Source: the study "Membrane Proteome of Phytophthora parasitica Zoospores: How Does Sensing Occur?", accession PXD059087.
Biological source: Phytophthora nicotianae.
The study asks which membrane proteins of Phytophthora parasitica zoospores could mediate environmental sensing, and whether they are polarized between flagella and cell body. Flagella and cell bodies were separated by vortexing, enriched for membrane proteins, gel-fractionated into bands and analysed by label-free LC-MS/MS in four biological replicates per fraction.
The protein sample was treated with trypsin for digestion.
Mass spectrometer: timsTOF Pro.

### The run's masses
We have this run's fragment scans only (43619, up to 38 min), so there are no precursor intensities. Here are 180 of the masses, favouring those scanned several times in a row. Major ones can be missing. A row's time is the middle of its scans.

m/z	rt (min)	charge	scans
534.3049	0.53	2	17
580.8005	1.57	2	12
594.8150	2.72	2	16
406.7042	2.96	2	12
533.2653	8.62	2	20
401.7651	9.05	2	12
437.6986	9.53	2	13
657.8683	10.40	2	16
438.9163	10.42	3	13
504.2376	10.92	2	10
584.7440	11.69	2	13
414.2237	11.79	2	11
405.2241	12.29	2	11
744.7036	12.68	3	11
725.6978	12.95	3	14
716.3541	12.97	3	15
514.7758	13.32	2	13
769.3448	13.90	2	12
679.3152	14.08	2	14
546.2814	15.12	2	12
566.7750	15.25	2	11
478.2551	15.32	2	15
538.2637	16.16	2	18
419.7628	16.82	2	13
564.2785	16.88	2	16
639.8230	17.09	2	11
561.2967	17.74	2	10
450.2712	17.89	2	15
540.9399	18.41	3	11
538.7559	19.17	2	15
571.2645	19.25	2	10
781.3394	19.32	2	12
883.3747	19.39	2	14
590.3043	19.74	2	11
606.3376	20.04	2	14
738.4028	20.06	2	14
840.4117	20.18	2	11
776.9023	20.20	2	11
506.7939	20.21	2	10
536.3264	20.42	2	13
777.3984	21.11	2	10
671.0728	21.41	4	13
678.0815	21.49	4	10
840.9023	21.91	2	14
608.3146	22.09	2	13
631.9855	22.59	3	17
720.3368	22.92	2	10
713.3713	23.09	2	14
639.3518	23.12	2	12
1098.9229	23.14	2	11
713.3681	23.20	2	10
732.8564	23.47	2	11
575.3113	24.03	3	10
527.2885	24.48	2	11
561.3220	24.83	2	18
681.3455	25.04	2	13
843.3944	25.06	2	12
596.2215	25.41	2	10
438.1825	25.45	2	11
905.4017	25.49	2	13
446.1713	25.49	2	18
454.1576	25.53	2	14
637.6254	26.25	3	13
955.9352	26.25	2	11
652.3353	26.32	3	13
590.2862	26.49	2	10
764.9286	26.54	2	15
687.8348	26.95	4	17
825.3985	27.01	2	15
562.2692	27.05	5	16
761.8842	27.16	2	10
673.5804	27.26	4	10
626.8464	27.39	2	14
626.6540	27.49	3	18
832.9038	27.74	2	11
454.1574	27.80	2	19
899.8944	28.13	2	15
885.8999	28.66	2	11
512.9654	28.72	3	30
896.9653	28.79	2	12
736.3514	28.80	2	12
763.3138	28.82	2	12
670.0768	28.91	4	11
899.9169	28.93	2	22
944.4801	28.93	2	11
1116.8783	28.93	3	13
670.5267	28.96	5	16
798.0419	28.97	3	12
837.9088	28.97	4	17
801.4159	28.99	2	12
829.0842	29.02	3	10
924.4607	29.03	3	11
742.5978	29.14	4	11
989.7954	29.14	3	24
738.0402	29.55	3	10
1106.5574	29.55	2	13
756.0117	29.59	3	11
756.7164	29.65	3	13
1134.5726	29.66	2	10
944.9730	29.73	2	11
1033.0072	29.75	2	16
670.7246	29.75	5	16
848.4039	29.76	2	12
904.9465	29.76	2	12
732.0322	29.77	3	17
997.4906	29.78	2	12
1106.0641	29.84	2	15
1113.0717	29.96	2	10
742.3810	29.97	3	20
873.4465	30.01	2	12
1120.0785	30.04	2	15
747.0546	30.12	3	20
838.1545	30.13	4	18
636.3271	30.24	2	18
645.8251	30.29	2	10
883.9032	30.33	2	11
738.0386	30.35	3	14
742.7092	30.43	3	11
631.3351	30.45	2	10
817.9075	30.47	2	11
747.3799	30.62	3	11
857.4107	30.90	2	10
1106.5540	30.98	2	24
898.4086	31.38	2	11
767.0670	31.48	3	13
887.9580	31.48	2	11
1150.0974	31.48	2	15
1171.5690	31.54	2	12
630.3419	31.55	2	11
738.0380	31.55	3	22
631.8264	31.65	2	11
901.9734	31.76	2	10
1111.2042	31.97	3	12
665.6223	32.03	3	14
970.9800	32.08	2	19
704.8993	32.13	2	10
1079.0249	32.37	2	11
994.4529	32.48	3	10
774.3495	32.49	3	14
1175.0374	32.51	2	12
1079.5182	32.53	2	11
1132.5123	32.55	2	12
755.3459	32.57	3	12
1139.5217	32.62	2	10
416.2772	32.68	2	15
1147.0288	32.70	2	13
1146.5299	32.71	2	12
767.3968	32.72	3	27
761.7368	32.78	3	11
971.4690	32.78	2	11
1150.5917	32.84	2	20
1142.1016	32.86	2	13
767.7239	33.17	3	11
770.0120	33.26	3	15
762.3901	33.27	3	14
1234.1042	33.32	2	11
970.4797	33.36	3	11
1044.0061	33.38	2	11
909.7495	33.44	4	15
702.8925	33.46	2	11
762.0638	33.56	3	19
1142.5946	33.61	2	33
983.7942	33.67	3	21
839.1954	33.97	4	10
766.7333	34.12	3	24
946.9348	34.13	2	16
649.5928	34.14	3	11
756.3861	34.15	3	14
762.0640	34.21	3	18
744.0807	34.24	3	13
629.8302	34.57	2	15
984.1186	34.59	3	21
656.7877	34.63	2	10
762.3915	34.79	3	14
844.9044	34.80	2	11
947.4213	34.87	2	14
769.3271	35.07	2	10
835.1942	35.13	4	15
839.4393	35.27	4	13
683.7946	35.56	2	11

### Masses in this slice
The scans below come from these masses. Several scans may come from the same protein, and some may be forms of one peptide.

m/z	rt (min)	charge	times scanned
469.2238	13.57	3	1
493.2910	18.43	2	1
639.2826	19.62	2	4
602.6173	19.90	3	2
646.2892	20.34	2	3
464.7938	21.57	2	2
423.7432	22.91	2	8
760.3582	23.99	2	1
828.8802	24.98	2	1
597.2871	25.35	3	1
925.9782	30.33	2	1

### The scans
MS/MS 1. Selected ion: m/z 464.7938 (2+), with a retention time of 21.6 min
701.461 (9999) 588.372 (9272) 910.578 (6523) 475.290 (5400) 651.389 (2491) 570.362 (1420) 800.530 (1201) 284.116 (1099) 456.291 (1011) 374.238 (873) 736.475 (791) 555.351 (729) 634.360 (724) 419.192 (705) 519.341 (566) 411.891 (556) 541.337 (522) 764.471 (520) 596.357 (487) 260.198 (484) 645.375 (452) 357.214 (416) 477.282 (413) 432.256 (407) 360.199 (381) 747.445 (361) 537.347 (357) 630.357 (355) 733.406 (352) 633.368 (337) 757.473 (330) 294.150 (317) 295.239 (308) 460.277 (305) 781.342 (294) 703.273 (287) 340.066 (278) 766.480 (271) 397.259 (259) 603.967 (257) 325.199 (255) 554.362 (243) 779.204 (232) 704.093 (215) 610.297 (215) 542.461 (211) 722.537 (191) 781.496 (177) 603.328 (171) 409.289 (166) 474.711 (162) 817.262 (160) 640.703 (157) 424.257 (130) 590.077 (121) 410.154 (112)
Peak assignments: 260.198 (y2 +LK); 374.238 (y3 +N); 475.290 (y4 +T); 588.372 (y5 +L); 701.461 (y6 +L); 800.530 (y7 +V); 555.351 (b5); 357.214 (y3-NH3); 570.362 (y5-H2O); 537.347 (b5-H2O); 651.389 (b6-H2O); 764.471 (b7-H2O)
First choice: QVLLTNLK 99%
From: Peroxisomal ATPase PEX6 (AM588_10001324, A0A0W8CQR7)

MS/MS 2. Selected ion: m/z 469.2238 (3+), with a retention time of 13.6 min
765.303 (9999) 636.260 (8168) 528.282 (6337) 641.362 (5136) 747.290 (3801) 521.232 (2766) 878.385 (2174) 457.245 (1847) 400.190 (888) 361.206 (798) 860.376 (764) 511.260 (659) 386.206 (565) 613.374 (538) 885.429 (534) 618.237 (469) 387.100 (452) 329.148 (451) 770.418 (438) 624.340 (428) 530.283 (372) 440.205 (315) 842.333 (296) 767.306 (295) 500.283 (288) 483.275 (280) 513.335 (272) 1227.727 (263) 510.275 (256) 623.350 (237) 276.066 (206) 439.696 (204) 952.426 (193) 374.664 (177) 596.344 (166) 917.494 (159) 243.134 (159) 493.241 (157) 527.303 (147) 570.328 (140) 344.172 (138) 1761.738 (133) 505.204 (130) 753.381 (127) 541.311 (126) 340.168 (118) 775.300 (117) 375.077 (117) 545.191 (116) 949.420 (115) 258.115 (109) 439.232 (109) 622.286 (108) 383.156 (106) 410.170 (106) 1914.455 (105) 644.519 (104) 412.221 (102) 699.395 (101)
Peak assignments: 361.206 (y2 +WR); 521.232 (y3 +C(+57.02)); 636.260 (y4 +D); 765.303 (y5 +E); 383.156 (y5²⁺); 878.385 (y6 +L); 439.696 (y6²⁺); 949.420 (y7 +A); 386.206 (b3 +KEQ); 457.245 (b4 +A); 528.282 (b5 +A); 641.362 (b6 +L); 770.418 (b7 +E); 885.429 (b8 +D); 344.172 (y2-NH3); 618.237 (y4-H2O); 747.290 (y5-H2O); 860.376 (y6-H2O); 439.232 (b4-H2O); 510.275 (b5-H2O); 511.260 (b5-NH3); 623.350 (b6-H2O); 624.340 (b6-NH3); 753.381 (b7-NH3); 500.283 (a5); 613.374 (a6); 243.134 (internal LE); 276.066 (internal DC(+57.02)); 329.148 (internal EQA)
First choice: KEQAALEDC(+57.02)WR 99%
From: NADH dehydrogenase 1 alpha subcomplex subunit 8-A (AM587_10011167, W2MP53)

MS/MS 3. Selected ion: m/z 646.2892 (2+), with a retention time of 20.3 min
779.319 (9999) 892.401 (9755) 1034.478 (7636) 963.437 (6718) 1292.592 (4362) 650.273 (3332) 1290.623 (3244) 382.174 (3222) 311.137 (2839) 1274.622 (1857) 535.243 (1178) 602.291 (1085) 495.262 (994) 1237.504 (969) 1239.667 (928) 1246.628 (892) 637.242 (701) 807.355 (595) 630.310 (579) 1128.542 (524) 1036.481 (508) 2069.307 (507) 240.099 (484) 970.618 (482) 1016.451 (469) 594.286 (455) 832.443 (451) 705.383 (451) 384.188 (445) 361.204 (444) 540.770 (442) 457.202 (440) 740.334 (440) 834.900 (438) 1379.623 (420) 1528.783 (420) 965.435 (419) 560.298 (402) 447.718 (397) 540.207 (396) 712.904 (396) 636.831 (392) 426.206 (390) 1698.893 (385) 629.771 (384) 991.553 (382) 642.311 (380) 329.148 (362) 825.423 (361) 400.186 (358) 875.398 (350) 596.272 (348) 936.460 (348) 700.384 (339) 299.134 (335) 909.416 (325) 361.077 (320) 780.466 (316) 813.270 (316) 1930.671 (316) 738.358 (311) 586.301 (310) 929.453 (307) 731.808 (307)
Peak assignments: 361.204 (y2 +WR); 535.243 (y3 +C(+71.04)); 650.273 (y4 +D); 779.319 (y5 +E); 892.401 (y6 +L); 963.437 (y7 +A); 1034.478 (y8 +A); 329.148 (b3 +EQA); 400.186 (b4 +A); 642.311 (b6 +LE); 1016.451 (y8-H2O); 240.099 (b2-H2O); 311.137 (b3-H2O); 382.174 (b4-H2O); 495.262 (b5-H2O)
First choice: EQAALEDC(+71.04)WR 90%
From: NADH dehydrogenase 1 alpha subcomplex subunit 8-A (AM587_10011167, W2MP53)

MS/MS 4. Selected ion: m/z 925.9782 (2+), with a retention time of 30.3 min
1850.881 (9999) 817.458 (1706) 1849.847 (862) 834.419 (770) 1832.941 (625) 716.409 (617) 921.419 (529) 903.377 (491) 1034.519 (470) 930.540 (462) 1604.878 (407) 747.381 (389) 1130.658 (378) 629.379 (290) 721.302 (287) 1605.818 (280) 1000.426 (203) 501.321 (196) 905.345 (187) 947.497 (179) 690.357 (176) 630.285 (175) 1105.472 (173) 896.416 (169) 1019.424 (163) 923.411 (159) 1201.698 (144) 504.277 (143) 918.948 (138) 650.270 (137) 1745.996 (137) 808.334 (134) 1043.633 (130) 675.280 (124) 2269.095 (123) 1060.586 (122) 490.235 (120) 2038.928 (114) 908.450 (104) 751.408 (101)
Peak assignments: 501.321 (y5); 629.379 (y6 +Q); 716.409 (y7 +S); 817.458 (y8 +T); 930.540 (y9 +I); 1043.633 (y10 +L); 1130.658 (y11 +S); 1201.698 (y12 +A); 490.235 (b4); 650.270 (b5 +C(+57.02)); 721.302 (b6 +A); 808.334 (b7 +S); 921.419 (b8 +L)
First choice: VFQDC(+57.02)ASLITSQGGVIR 99%
From: Peroxisomal ATPase PEX6 (AM588_10001324, A0A0W8CQR7)

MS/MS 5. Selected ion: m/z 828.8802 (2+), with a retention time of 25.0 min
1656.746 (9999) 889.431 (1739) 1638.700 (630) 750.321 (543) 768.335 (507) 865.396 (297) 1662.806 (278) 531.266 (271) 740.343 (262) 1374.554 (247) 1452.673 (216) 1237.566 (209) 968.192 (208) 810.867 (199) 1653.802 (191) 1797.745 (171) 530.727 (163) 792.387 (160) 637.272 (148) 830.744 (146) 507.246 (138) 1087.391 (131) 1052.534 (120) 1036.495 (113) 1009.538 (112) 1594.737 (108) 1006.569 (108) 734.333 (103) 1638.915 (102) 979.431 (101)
Peak assignments: 531.266 (y6); 792.387 (y9 +GGF); 889.431 (y10 +P); 1036.495 (y11 +F); 1237.566 (y14 +SGG); 1452.673 (y17 +GGT); 768.335 (b9); 865.396 (b10 +P); 979.431 (b12 +GG); 750.321 (b9-H2O); 740.343 (a9)
First choice: FGGGTSGGFPGGFGGQGGR 90%
From: DnaJ homolog subfamily C member 16 (L914_09877, W2GQF7)

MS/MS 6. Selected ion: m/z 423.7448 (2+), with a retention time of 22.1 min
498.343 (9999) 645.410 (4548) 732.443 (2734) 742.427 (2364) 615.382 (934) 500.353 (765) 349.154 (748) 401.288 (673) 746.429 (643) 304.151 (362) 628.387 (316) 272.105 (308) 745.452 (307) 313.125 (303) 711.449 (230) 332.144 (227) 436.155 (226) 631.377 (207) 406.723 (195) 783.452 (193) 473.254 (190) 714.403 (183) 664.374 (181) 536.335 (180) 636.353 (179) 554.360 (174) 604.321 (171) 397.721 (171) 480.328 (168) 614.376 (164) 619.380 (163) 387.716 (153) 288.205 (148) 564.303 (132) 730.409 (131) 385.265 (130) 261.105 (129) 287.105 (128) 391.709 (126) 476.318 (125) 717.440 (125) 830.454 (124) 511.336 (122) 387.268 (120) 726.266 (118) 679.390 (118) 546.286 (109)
Peak assignments: 288.205 (y2 +IR); 401.288 (y3 +I); 498.343 (y4 +P); 645.410 (y5 +F); 732.443 (y6 +S); 349.154 (b3 +NSF); 480.328 (y4-H2O); 628.387 (y5-NH3)
First choice: NSFPIIR 99%
From: Peroxisomal ATPase PEX6 (AM588_10001324, A0A0W8CQR7)

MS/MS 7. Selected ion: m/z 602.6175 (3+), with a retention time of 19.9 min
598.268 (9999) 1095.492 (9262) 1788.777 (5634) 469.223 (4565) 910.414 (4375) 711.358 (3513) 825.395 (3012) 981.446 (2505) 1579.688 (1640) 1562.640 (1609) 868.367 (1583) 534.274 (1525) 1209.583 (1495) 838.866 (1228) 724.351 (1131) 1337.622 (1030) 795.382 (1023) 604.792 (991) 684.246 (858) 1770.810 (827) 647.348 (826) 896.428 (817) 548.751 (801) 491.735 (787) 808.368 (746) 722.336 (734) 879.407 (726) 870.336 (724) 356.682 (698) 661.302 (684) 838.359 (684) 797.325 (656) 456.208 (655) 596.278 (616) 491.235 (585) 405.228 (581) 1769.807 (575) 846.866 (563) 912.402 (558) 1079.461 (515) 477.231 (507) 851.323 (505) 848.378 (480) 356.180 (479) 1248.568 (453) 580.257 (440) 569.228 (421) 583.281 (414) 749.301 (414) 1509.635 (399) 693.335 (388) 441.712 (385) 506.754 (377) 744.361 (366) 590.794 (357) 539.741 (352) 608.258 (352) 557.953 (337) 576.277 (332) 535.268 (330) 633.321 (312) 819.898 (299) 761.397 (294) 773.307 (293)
Peak assignments: 469.223 (y3 +FM(+15.99)R); 598.268 (y4 +E); 711.358 (y5 +L); 356.180 (y5²⁺); 825.395 (y6 +N); 896.428 (y7 +A); 1579.688 (y13); 846.866 (y14²⁺ +L); 724.351 (b6); 795.382 (b7 +A); 910.414 (b8 +D); 981.446 (b9 +A); 491.235 (b9²⁺); 1095.492 (b10 +N); 604.792 (b11²⁺ +L); 1337.622 (b12 +E); 405.228 (y3-CH4SO); 580.257 (y4-H2O); 693.335 (y5-H2O); 761.397 (y6-CH4SO); 808.368 (y6-NH3); 879.407 (y7-NH3); 1562.640 (y13-NH3); 838.359 (y14-NH3²⁺); 539.741 (b10-NH3²⁺); 596.278 (b11-NH3²⁺); 838.866 (y14-NH3²⁺ M+1)
First choice: ILAHEC(+57.02)ADANLEFM(+15.99)R 99%
From: NADH dehydrogenase 1 alpha subcomplex subunit 8-A (AM587_10011167, W2MP53)

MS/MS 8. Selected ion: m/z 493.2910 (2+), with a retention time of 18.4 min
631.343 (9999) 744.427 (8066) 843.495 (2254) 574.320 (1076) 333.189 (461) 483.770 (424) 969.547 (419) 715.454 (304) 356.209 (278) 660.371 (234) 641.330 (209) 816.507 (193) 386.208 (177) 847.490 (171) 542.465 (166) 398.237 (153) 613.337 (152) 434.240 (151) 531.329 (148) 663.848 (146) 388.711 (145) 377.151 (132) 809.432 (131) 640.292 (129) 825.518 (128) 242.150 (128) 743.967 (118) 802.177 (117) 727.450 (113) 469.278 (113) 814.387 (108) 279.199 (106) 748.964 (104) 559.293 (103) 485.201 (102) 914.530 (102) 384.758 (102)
Peak assignments: 574.320 (y6); 631.343 (y7 +G); 744.427 (y8 +L); 843.495 (y9 +V); 914.530 (y10 +A); 242.150 (b3 +AAV); 469.278 (b6 +LGG); 386.208 (y4-H2O); 613.337 (y7-H2O)
First choice: AAVLGGLAGEK 99%
From: B30.2/SPRY domain-containing protein (L917_13431, W2KQK4)

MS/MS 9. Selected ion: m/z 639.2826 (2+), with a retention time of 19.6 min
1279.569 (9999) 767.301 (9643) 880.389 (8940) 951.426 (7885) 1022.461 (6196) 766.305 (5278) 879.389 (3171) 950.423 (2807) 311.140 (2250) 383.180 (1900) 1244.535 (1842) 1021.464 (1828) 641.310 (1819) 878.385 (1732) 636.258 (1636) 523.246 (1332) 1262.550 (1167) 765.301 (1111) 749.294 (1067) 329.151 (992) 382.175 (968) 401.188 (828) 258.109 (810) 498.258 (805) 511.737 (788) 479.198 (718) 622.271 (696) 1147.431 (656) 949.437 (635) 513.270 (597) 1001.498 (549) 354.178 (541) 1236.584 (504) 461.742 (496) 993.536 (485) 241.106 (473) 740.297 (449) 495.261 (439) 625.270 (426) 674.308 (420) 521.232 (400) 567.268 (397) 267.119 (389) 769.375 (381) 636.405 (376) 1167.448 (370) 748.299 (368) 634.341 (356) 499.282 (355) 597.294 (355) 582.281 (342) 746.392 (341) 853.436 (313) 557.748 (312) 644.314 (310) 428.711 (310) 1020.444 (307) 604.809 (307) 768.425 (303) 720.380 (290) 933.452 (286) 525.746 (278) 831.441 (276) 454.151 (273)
Against scan 3, this peptide measures about 14.01 Da lighter. The peaks in common include that scan's b3. Shifted by that mass: scan 3's y3 to 521.232, y4 to 636.258, y5 to 765.301, y6 to 878.385, y7 to 949.437.
Peak assignments: 521.232 (y3 +C(+57.02)WR); 636.258 (y4 +D); 765.301 (y5 +E); 878.385 (y6 +L); 949.437 (y7 +A); 1020.444 (y8 +A); 258.109 (b2 +EQ); 329.151 (b3 +A); 513.270 (b5 +AL); 311.140 (b3-H2O); 382.175 (b4-H2O); 495.261 (b5-H2O)
First choice: EQAALEDC(+57.02)WR 90%
From: NADH dehydrogenase 1 alpha subcomplex subunit 8-A (AM587_10011167, W2MP53)

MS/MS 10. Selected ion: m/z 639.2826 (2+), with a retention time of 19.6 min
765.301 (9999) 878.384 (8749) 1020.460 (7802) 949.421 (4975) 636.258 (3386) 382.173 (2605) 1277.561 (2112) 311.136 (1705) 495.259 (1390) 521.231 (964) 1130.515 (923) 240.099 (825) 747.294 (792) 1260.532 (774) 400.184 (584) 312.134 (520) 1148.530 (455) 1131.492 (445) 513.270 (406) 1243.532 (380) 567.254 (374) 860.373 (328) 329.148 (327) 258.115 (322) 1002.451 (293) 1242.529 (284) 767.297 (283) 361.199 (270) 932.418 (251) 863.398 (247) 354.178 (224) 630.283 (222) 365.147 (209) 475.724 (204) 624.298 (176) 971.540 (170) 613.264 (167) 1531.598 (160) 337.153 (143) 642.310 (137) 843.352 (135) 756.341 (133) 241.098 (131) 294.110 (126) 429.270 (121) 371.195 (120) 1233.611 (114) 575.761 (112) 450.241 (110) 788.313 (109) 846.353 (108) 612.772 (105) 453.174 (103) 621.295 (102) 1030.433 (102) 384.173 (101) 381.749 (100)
Same precursor as scan 9 and at about the same time. Recurring here: that scan's b3, b5, y3, y4, y5, y6, y7 and y8.
Peak assignments: 361.199 (y2 +WR); 521.231 (y3 +C(+57.02)); 636.258 (y4 +D); 765.301 (y5 +E); 878.384 (y6 +L); 949.421 (y7 +A); 1020.460 (y8 +A); 1148.530 (y9 +Q); 329.148 (b3 +EQA); 400.184 (b4 +A); 513.270 (b5 +L); 642.310 (b6 +E); 747.294 (y5-H2O); 860.373 (y6-H2O); 1002.451 (y8-H2O); 1130.515 (y9-H2O); 1131.492 (y9-NH3); 240.099 (b2-H2O); 311.136 (b3-H2O); 382.173 (b4-H2O); 495.259 (b5-H2O); 624.298 (b6-H2O); 630.283 (precursor-H2O²⁺); 1277.561 (precursor)
First choice: EQAALEDC(+57.02)WR 99%
From: NADH dehydrogenase 1 alpha subcomplex subunit 8-A (AM587_10011167, W2MP53)

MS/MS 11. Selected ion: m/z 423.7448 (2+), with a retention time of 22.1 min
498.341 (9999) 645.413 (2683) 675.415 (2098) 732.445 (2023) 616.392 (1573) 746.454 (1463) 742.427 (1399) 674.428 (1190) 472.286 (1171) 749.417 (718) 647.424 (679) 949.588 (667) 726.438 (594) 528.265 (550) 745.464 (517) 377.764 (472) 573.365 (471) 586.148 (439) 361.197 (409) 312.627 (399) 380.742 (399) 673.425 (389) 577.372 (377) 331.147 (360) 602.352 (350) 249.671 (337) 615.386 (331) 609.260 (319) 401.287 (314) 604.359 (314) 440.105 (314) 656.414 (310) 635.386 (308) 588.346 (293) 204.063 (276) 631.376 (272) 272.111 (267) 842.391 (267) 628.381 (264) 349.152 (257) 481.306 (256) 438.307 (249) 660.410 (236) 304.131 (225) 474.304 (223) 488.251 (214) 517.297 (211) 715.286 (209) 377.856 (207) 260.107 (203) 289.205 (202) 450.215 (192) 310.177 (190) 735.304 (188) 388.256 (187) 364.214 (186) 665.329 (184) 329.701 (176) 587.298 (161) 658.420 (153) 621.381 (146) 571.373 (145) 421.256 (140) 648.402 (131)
The same precursor as scan 6 and at about the same time. Recurring here: scan 6's b3, y3, y4, y5 and y6.
Peak assignments: 401.287 (y3 +IIR); 498.341 (y4 +P); 249.671 (y4²⁺); 645.413 (y5 +F); 732.445 (y6 +S); 349.152 (b3 +NSF); 481.306 (y4-NH3); 628.381 (y5-NH3)
First choice: NSFPIIR 95%
From: Peroxisomal ATPase PEX6 (AM588_10001324, A0A0W8CQR7)

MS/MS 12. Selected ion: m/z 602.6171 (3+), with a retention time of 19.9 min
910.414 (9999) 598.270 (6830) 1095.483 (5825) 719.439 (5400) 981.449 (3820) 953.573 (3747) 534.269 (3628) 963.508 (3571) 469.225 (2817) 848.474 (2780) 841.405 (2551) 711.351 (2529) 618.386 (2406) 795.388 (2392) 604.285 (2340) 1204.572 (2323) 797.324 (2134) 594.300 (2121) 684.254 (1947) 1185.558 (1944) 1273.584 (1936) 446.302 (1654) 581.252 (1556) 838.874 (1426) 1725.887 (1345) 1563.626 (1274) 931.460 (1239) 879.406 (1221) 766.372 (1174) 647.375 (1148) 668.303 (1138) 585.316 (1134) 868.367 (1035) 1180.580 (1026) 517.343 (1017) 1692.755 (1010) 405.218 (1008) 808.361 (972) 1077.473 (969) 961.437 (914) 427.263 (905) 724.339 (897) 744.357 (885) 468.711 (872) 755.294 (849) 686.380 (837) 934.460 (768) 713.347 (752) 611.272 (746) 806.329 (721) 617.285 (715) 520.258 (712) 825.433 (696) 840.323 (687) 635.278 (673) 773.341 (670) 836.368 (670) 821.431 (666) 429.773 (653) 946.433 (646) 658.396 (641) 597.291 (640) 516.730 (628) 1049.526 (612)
Same precursor as scan 7 and at about the same time. Recurring here: scan 7's b6, b7, b8, b9, b10, y3, y4 and y5.
Peak assignments: 469.225 (y3 +FM(+15.99)R); 598.270 (y4 +E); 711.351 (y5 +L); 1692.755 (y14); 724.339 (b6); 795.388 (b7 +A); 910.414 (b8 +D); 981.449 (b9 +A); 1095.483 (b10 +N); 534.269 (y4-CH4SO); 808.361 (y6-NH3); 879.406 (y7-NH3); 1077.473 (b10-H2O)
First choice: ILAHEC(+57.02)ADANLEFM(+15.99)R 99%
From: NADH dehydrogenase 1 alpha subcomplex subunit 8-A (AM587_10011167, W2MP53)
Probably mixed in: ELDETTAVLSK, 2+, precursor 603.32. Ions: 446.302 (y4); 618.386 (y6); 848.474 (y8); 963.508 (y9)

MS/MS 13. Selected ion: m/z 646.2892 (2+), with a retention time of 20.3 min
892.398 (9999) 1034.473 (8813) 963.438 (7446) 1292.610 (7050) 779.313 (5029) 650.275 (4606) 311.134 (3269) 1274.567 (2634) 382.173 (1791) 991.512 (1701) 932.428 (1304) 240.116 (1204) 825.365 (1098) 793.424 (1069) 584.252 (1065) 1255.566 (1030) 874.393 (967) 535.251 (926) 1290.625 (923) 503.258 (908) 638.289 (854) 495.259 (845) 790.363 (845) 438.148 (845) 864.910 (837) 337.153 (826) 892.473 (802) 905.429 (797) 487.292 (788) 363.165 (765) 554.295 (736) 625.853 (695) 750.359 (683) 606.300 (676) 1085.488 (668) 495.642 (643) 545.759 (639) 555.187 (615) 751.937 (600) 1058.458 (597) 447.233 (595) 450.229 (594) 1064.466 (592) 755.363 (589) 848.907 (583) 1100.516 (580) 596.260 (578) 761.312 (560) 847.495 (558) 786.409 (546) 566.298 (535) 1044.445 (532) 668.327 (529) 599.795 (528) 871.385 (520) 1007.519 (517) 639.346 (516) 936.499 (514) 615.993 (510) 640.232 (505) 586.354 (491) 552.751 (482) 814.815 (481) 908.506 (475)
Same precursor as scan 3 and at about the same time. The peaks in common include that scan's y3, y4, y5, y6, y7 and y8.
Peak assignments: 535.251 (y3 +C(+71.04)WR); 650.275 (y4 +D); 779.313 (y5 +E); 892.398 (y6 +L); 963.438 (y7 +A); 1034.473 (y8 +A); 761.312 (y5-H2O); 874.393 (y6-H2O); 311.134 (b3-H2O); 382.173 (b4-H2O); 495.259 (b5-H2O)
First choice: EQAALEDC(+71.04)WR 70%; else something unlisted 30%
From: NADH dehydrogenase 1 alpha subcomplex subunit 8-A (AM587_10011167, W2MP53), if the peptide is right

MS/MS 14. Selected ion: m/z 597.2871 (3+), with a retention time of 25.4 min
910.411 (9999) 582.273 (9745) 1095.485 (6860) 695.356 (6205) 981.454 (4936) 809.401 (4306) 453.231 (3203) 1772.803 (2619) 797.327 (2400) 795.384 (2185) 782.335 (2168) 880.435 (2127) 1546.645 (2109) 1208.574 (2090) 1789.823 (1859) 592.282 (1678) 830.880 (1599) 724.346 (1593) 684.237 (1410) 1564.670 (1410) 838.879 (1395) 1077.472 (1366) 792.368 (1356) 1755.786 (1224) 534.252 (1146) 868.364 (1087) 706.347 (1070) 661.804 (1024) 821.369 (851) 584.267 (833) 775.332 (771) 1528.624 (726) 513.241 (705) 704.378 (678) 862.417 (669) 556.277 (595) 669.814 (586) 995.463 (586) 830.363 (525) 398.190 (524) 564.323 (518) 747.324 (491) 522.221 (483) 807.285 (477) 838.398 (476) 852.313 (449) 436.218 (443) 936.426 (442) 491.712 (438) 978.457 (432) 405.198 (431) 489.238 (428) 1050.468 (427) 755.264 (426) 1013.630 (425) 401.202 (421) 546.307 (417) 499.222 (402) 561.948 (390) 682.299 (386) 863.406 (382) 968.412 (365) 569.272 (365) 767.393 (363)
Compared with scan 12, this peptide measures about 15.99 Da lighter. Recurring here: scan 12's b6, b7, b8, b9 and b10. Shifted by that mass: that scan's y3 to 453.231, y4 to 582.273, y5 to 695.356.
Peak assignments: 453.231 (y3 +FMR); 582.273 (y4 +E); 695.356 (y5 +L); 809.401 (y6 +N); 405.198 (y6²⁺); 880.435 (y7 +A); 995.463 (y8 +D); 782.335 (y13²⁺); 838.879 (y14²⁺ +L); 564.323 (b5); 724.346 (b6 +C(+57.02)); 795.384 (b7 +A); 398.190 (b7²⁺); 910.411 (b8 +D); 981.454 (b9 +A); 1095.485 (b10 +N); 1208.574 (b11 +L); 792.368 (y6-NH3); 862.417 (y7-H2O); 863.406 (y7-NH3); 489.238 (y8-H2O²⁺); 1546.645 (y13-NH3); 830.363 (y14-NH3²⁺); 546.307 (b5-H2O); 706.347 (b6-H2O); 1077.472 (b10-H2O); 767.393 (a7)
First choice: ILAHEC(+57.02)ADANLEFMR 99%
From: NADH dehydrogenase 1 alpha subcomplex subunit 8-A (AM587_10011167, W2MP53)

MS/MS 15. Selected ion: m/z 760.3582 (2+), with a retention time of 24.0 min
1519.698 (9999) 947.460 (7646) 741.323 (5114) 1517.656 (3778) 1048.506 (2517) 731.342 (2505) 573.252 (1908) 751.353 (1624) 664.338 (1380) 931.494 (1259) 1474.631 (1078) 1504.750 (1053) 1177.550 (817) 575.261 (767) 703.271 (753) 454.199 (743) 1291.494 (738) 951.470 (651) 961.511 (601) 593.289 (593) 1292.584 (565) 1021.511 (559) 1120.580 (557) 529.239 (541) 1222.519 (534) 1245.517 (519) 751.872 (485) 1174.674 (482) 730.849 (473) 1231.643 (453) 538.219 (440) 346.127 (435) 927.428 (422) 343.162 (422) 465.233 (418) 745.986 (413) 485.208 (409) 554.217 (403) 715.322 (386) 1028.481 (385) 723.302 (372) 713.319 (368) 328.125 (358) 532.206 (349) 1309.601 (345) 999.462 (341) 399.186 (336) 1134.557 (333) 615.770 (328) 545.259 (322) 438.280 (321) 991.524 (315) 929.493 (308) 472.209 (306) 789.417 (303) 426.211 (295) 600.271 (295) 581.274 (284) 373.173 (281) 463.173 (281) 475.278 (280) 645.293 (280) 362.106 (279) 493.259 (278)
Peak assignments: 593.289 (y5); 947.460 (y8 +WPA); 1048.506 (y9 +T); 1177.550 (y10 +E); 1292.584 (y11 +D); 343.162 (b4); 472.209 (b5 +E); 573.252 (b6 +T); 927.428 (b9 +WPA); 1028.481 (b10 +T); 465.233 (y8-H2O²⁺); 454.199 (b5-H2O); 741.323 (b7-H2O); 545.259 (a6); 751.353 (precursor-H2O²⁺); 1519.698 (precursor); 346.127 (internal DET); 532.206 (internal DETW)
First choice: GGLDETWPATDTTR 99%
From: B30.2/SPRY domain-containing protein (L917_13431, W2KQK4)

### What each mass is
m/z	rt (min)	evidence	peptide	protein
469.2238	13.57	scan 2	KEQAALEDC(+57.02)WR	NADH dehydrogenase 1 alpha subcomplex subunit 8-A (W2MP53)
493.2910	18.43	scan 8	AAVLGGLAGEK	B30.2/SPRY domain-containing protein (W2KQK4)
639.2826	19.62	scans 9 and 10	EQAALEDC(+57.02)WR	NADH dehydrogenase 1 alpha subcomplex subunit 8-A (W2MP53)
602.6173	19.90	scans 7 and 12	ILAHEC(+57.02)ADANLEFM(+15.99)R	NADH dehydrogenase 1 alpha subcomplex subunit 8-A (W2MP53)
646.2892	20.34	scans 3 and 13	EQAALEDC(+71.04)WR	NADH dehydrogenase 1 alpha subcomplex subunit 8-A (W2MP53)
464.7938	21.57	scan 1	QVLLTNLK	Peroxisomal ATPase PEX6 (A0A0W8CQR7)
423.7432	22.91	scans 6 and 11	NSFPIIR	Peroxisomal ATPase PEX6 (A0A0W8CQR7)
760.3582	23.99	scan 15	GGLDETWPATDTTR	B30.2/SPRY domain-containing protein (W2KQK4)
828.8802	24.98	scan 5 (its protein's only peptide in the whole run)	FGGGTSGGFPGGFGGQGGR	DnaJ homolog subfamily C member 16 (W2GQF7) (rests on one peptide)
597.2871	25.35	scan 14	ILAHEC(+57.02)ADANLEFMR	NADH dehydrogenase 1 alpha subcomplex subunit 8-A (W2MP53)
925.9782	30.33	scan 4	VFQDC(+57.02)ASLITSQGGVIR	Peroxisomal ATPase PEX6 (A0A0W8CQR7)

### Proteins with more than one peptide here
- Scans 1, 4, 6 and 11: 3 peptides of Peroxisomal ATPase PEX6 (AM588_10001324, A0A0W8CQR7). These scans cover residues 6-13, 22-38 and 89-95 of its 925 residues.
- Scans 2, 3, 7, 9, 10, 12 and 14: 3 peptides of NADH dehydrogenase 1 alpha subcomplex subunit 8-A (AM587_10011167, W2MP53). These scans cover residues 24-38 and 94-104 of its 116 residues. Scan 13 may belong here too.
- Scans 8 and 15: 2 peptides of B30.2/SPRY domain-containing protein (L917_13431, W2KQK4). These scans cover residues 1922-1935 and 3855-3865 of its 6742 residues.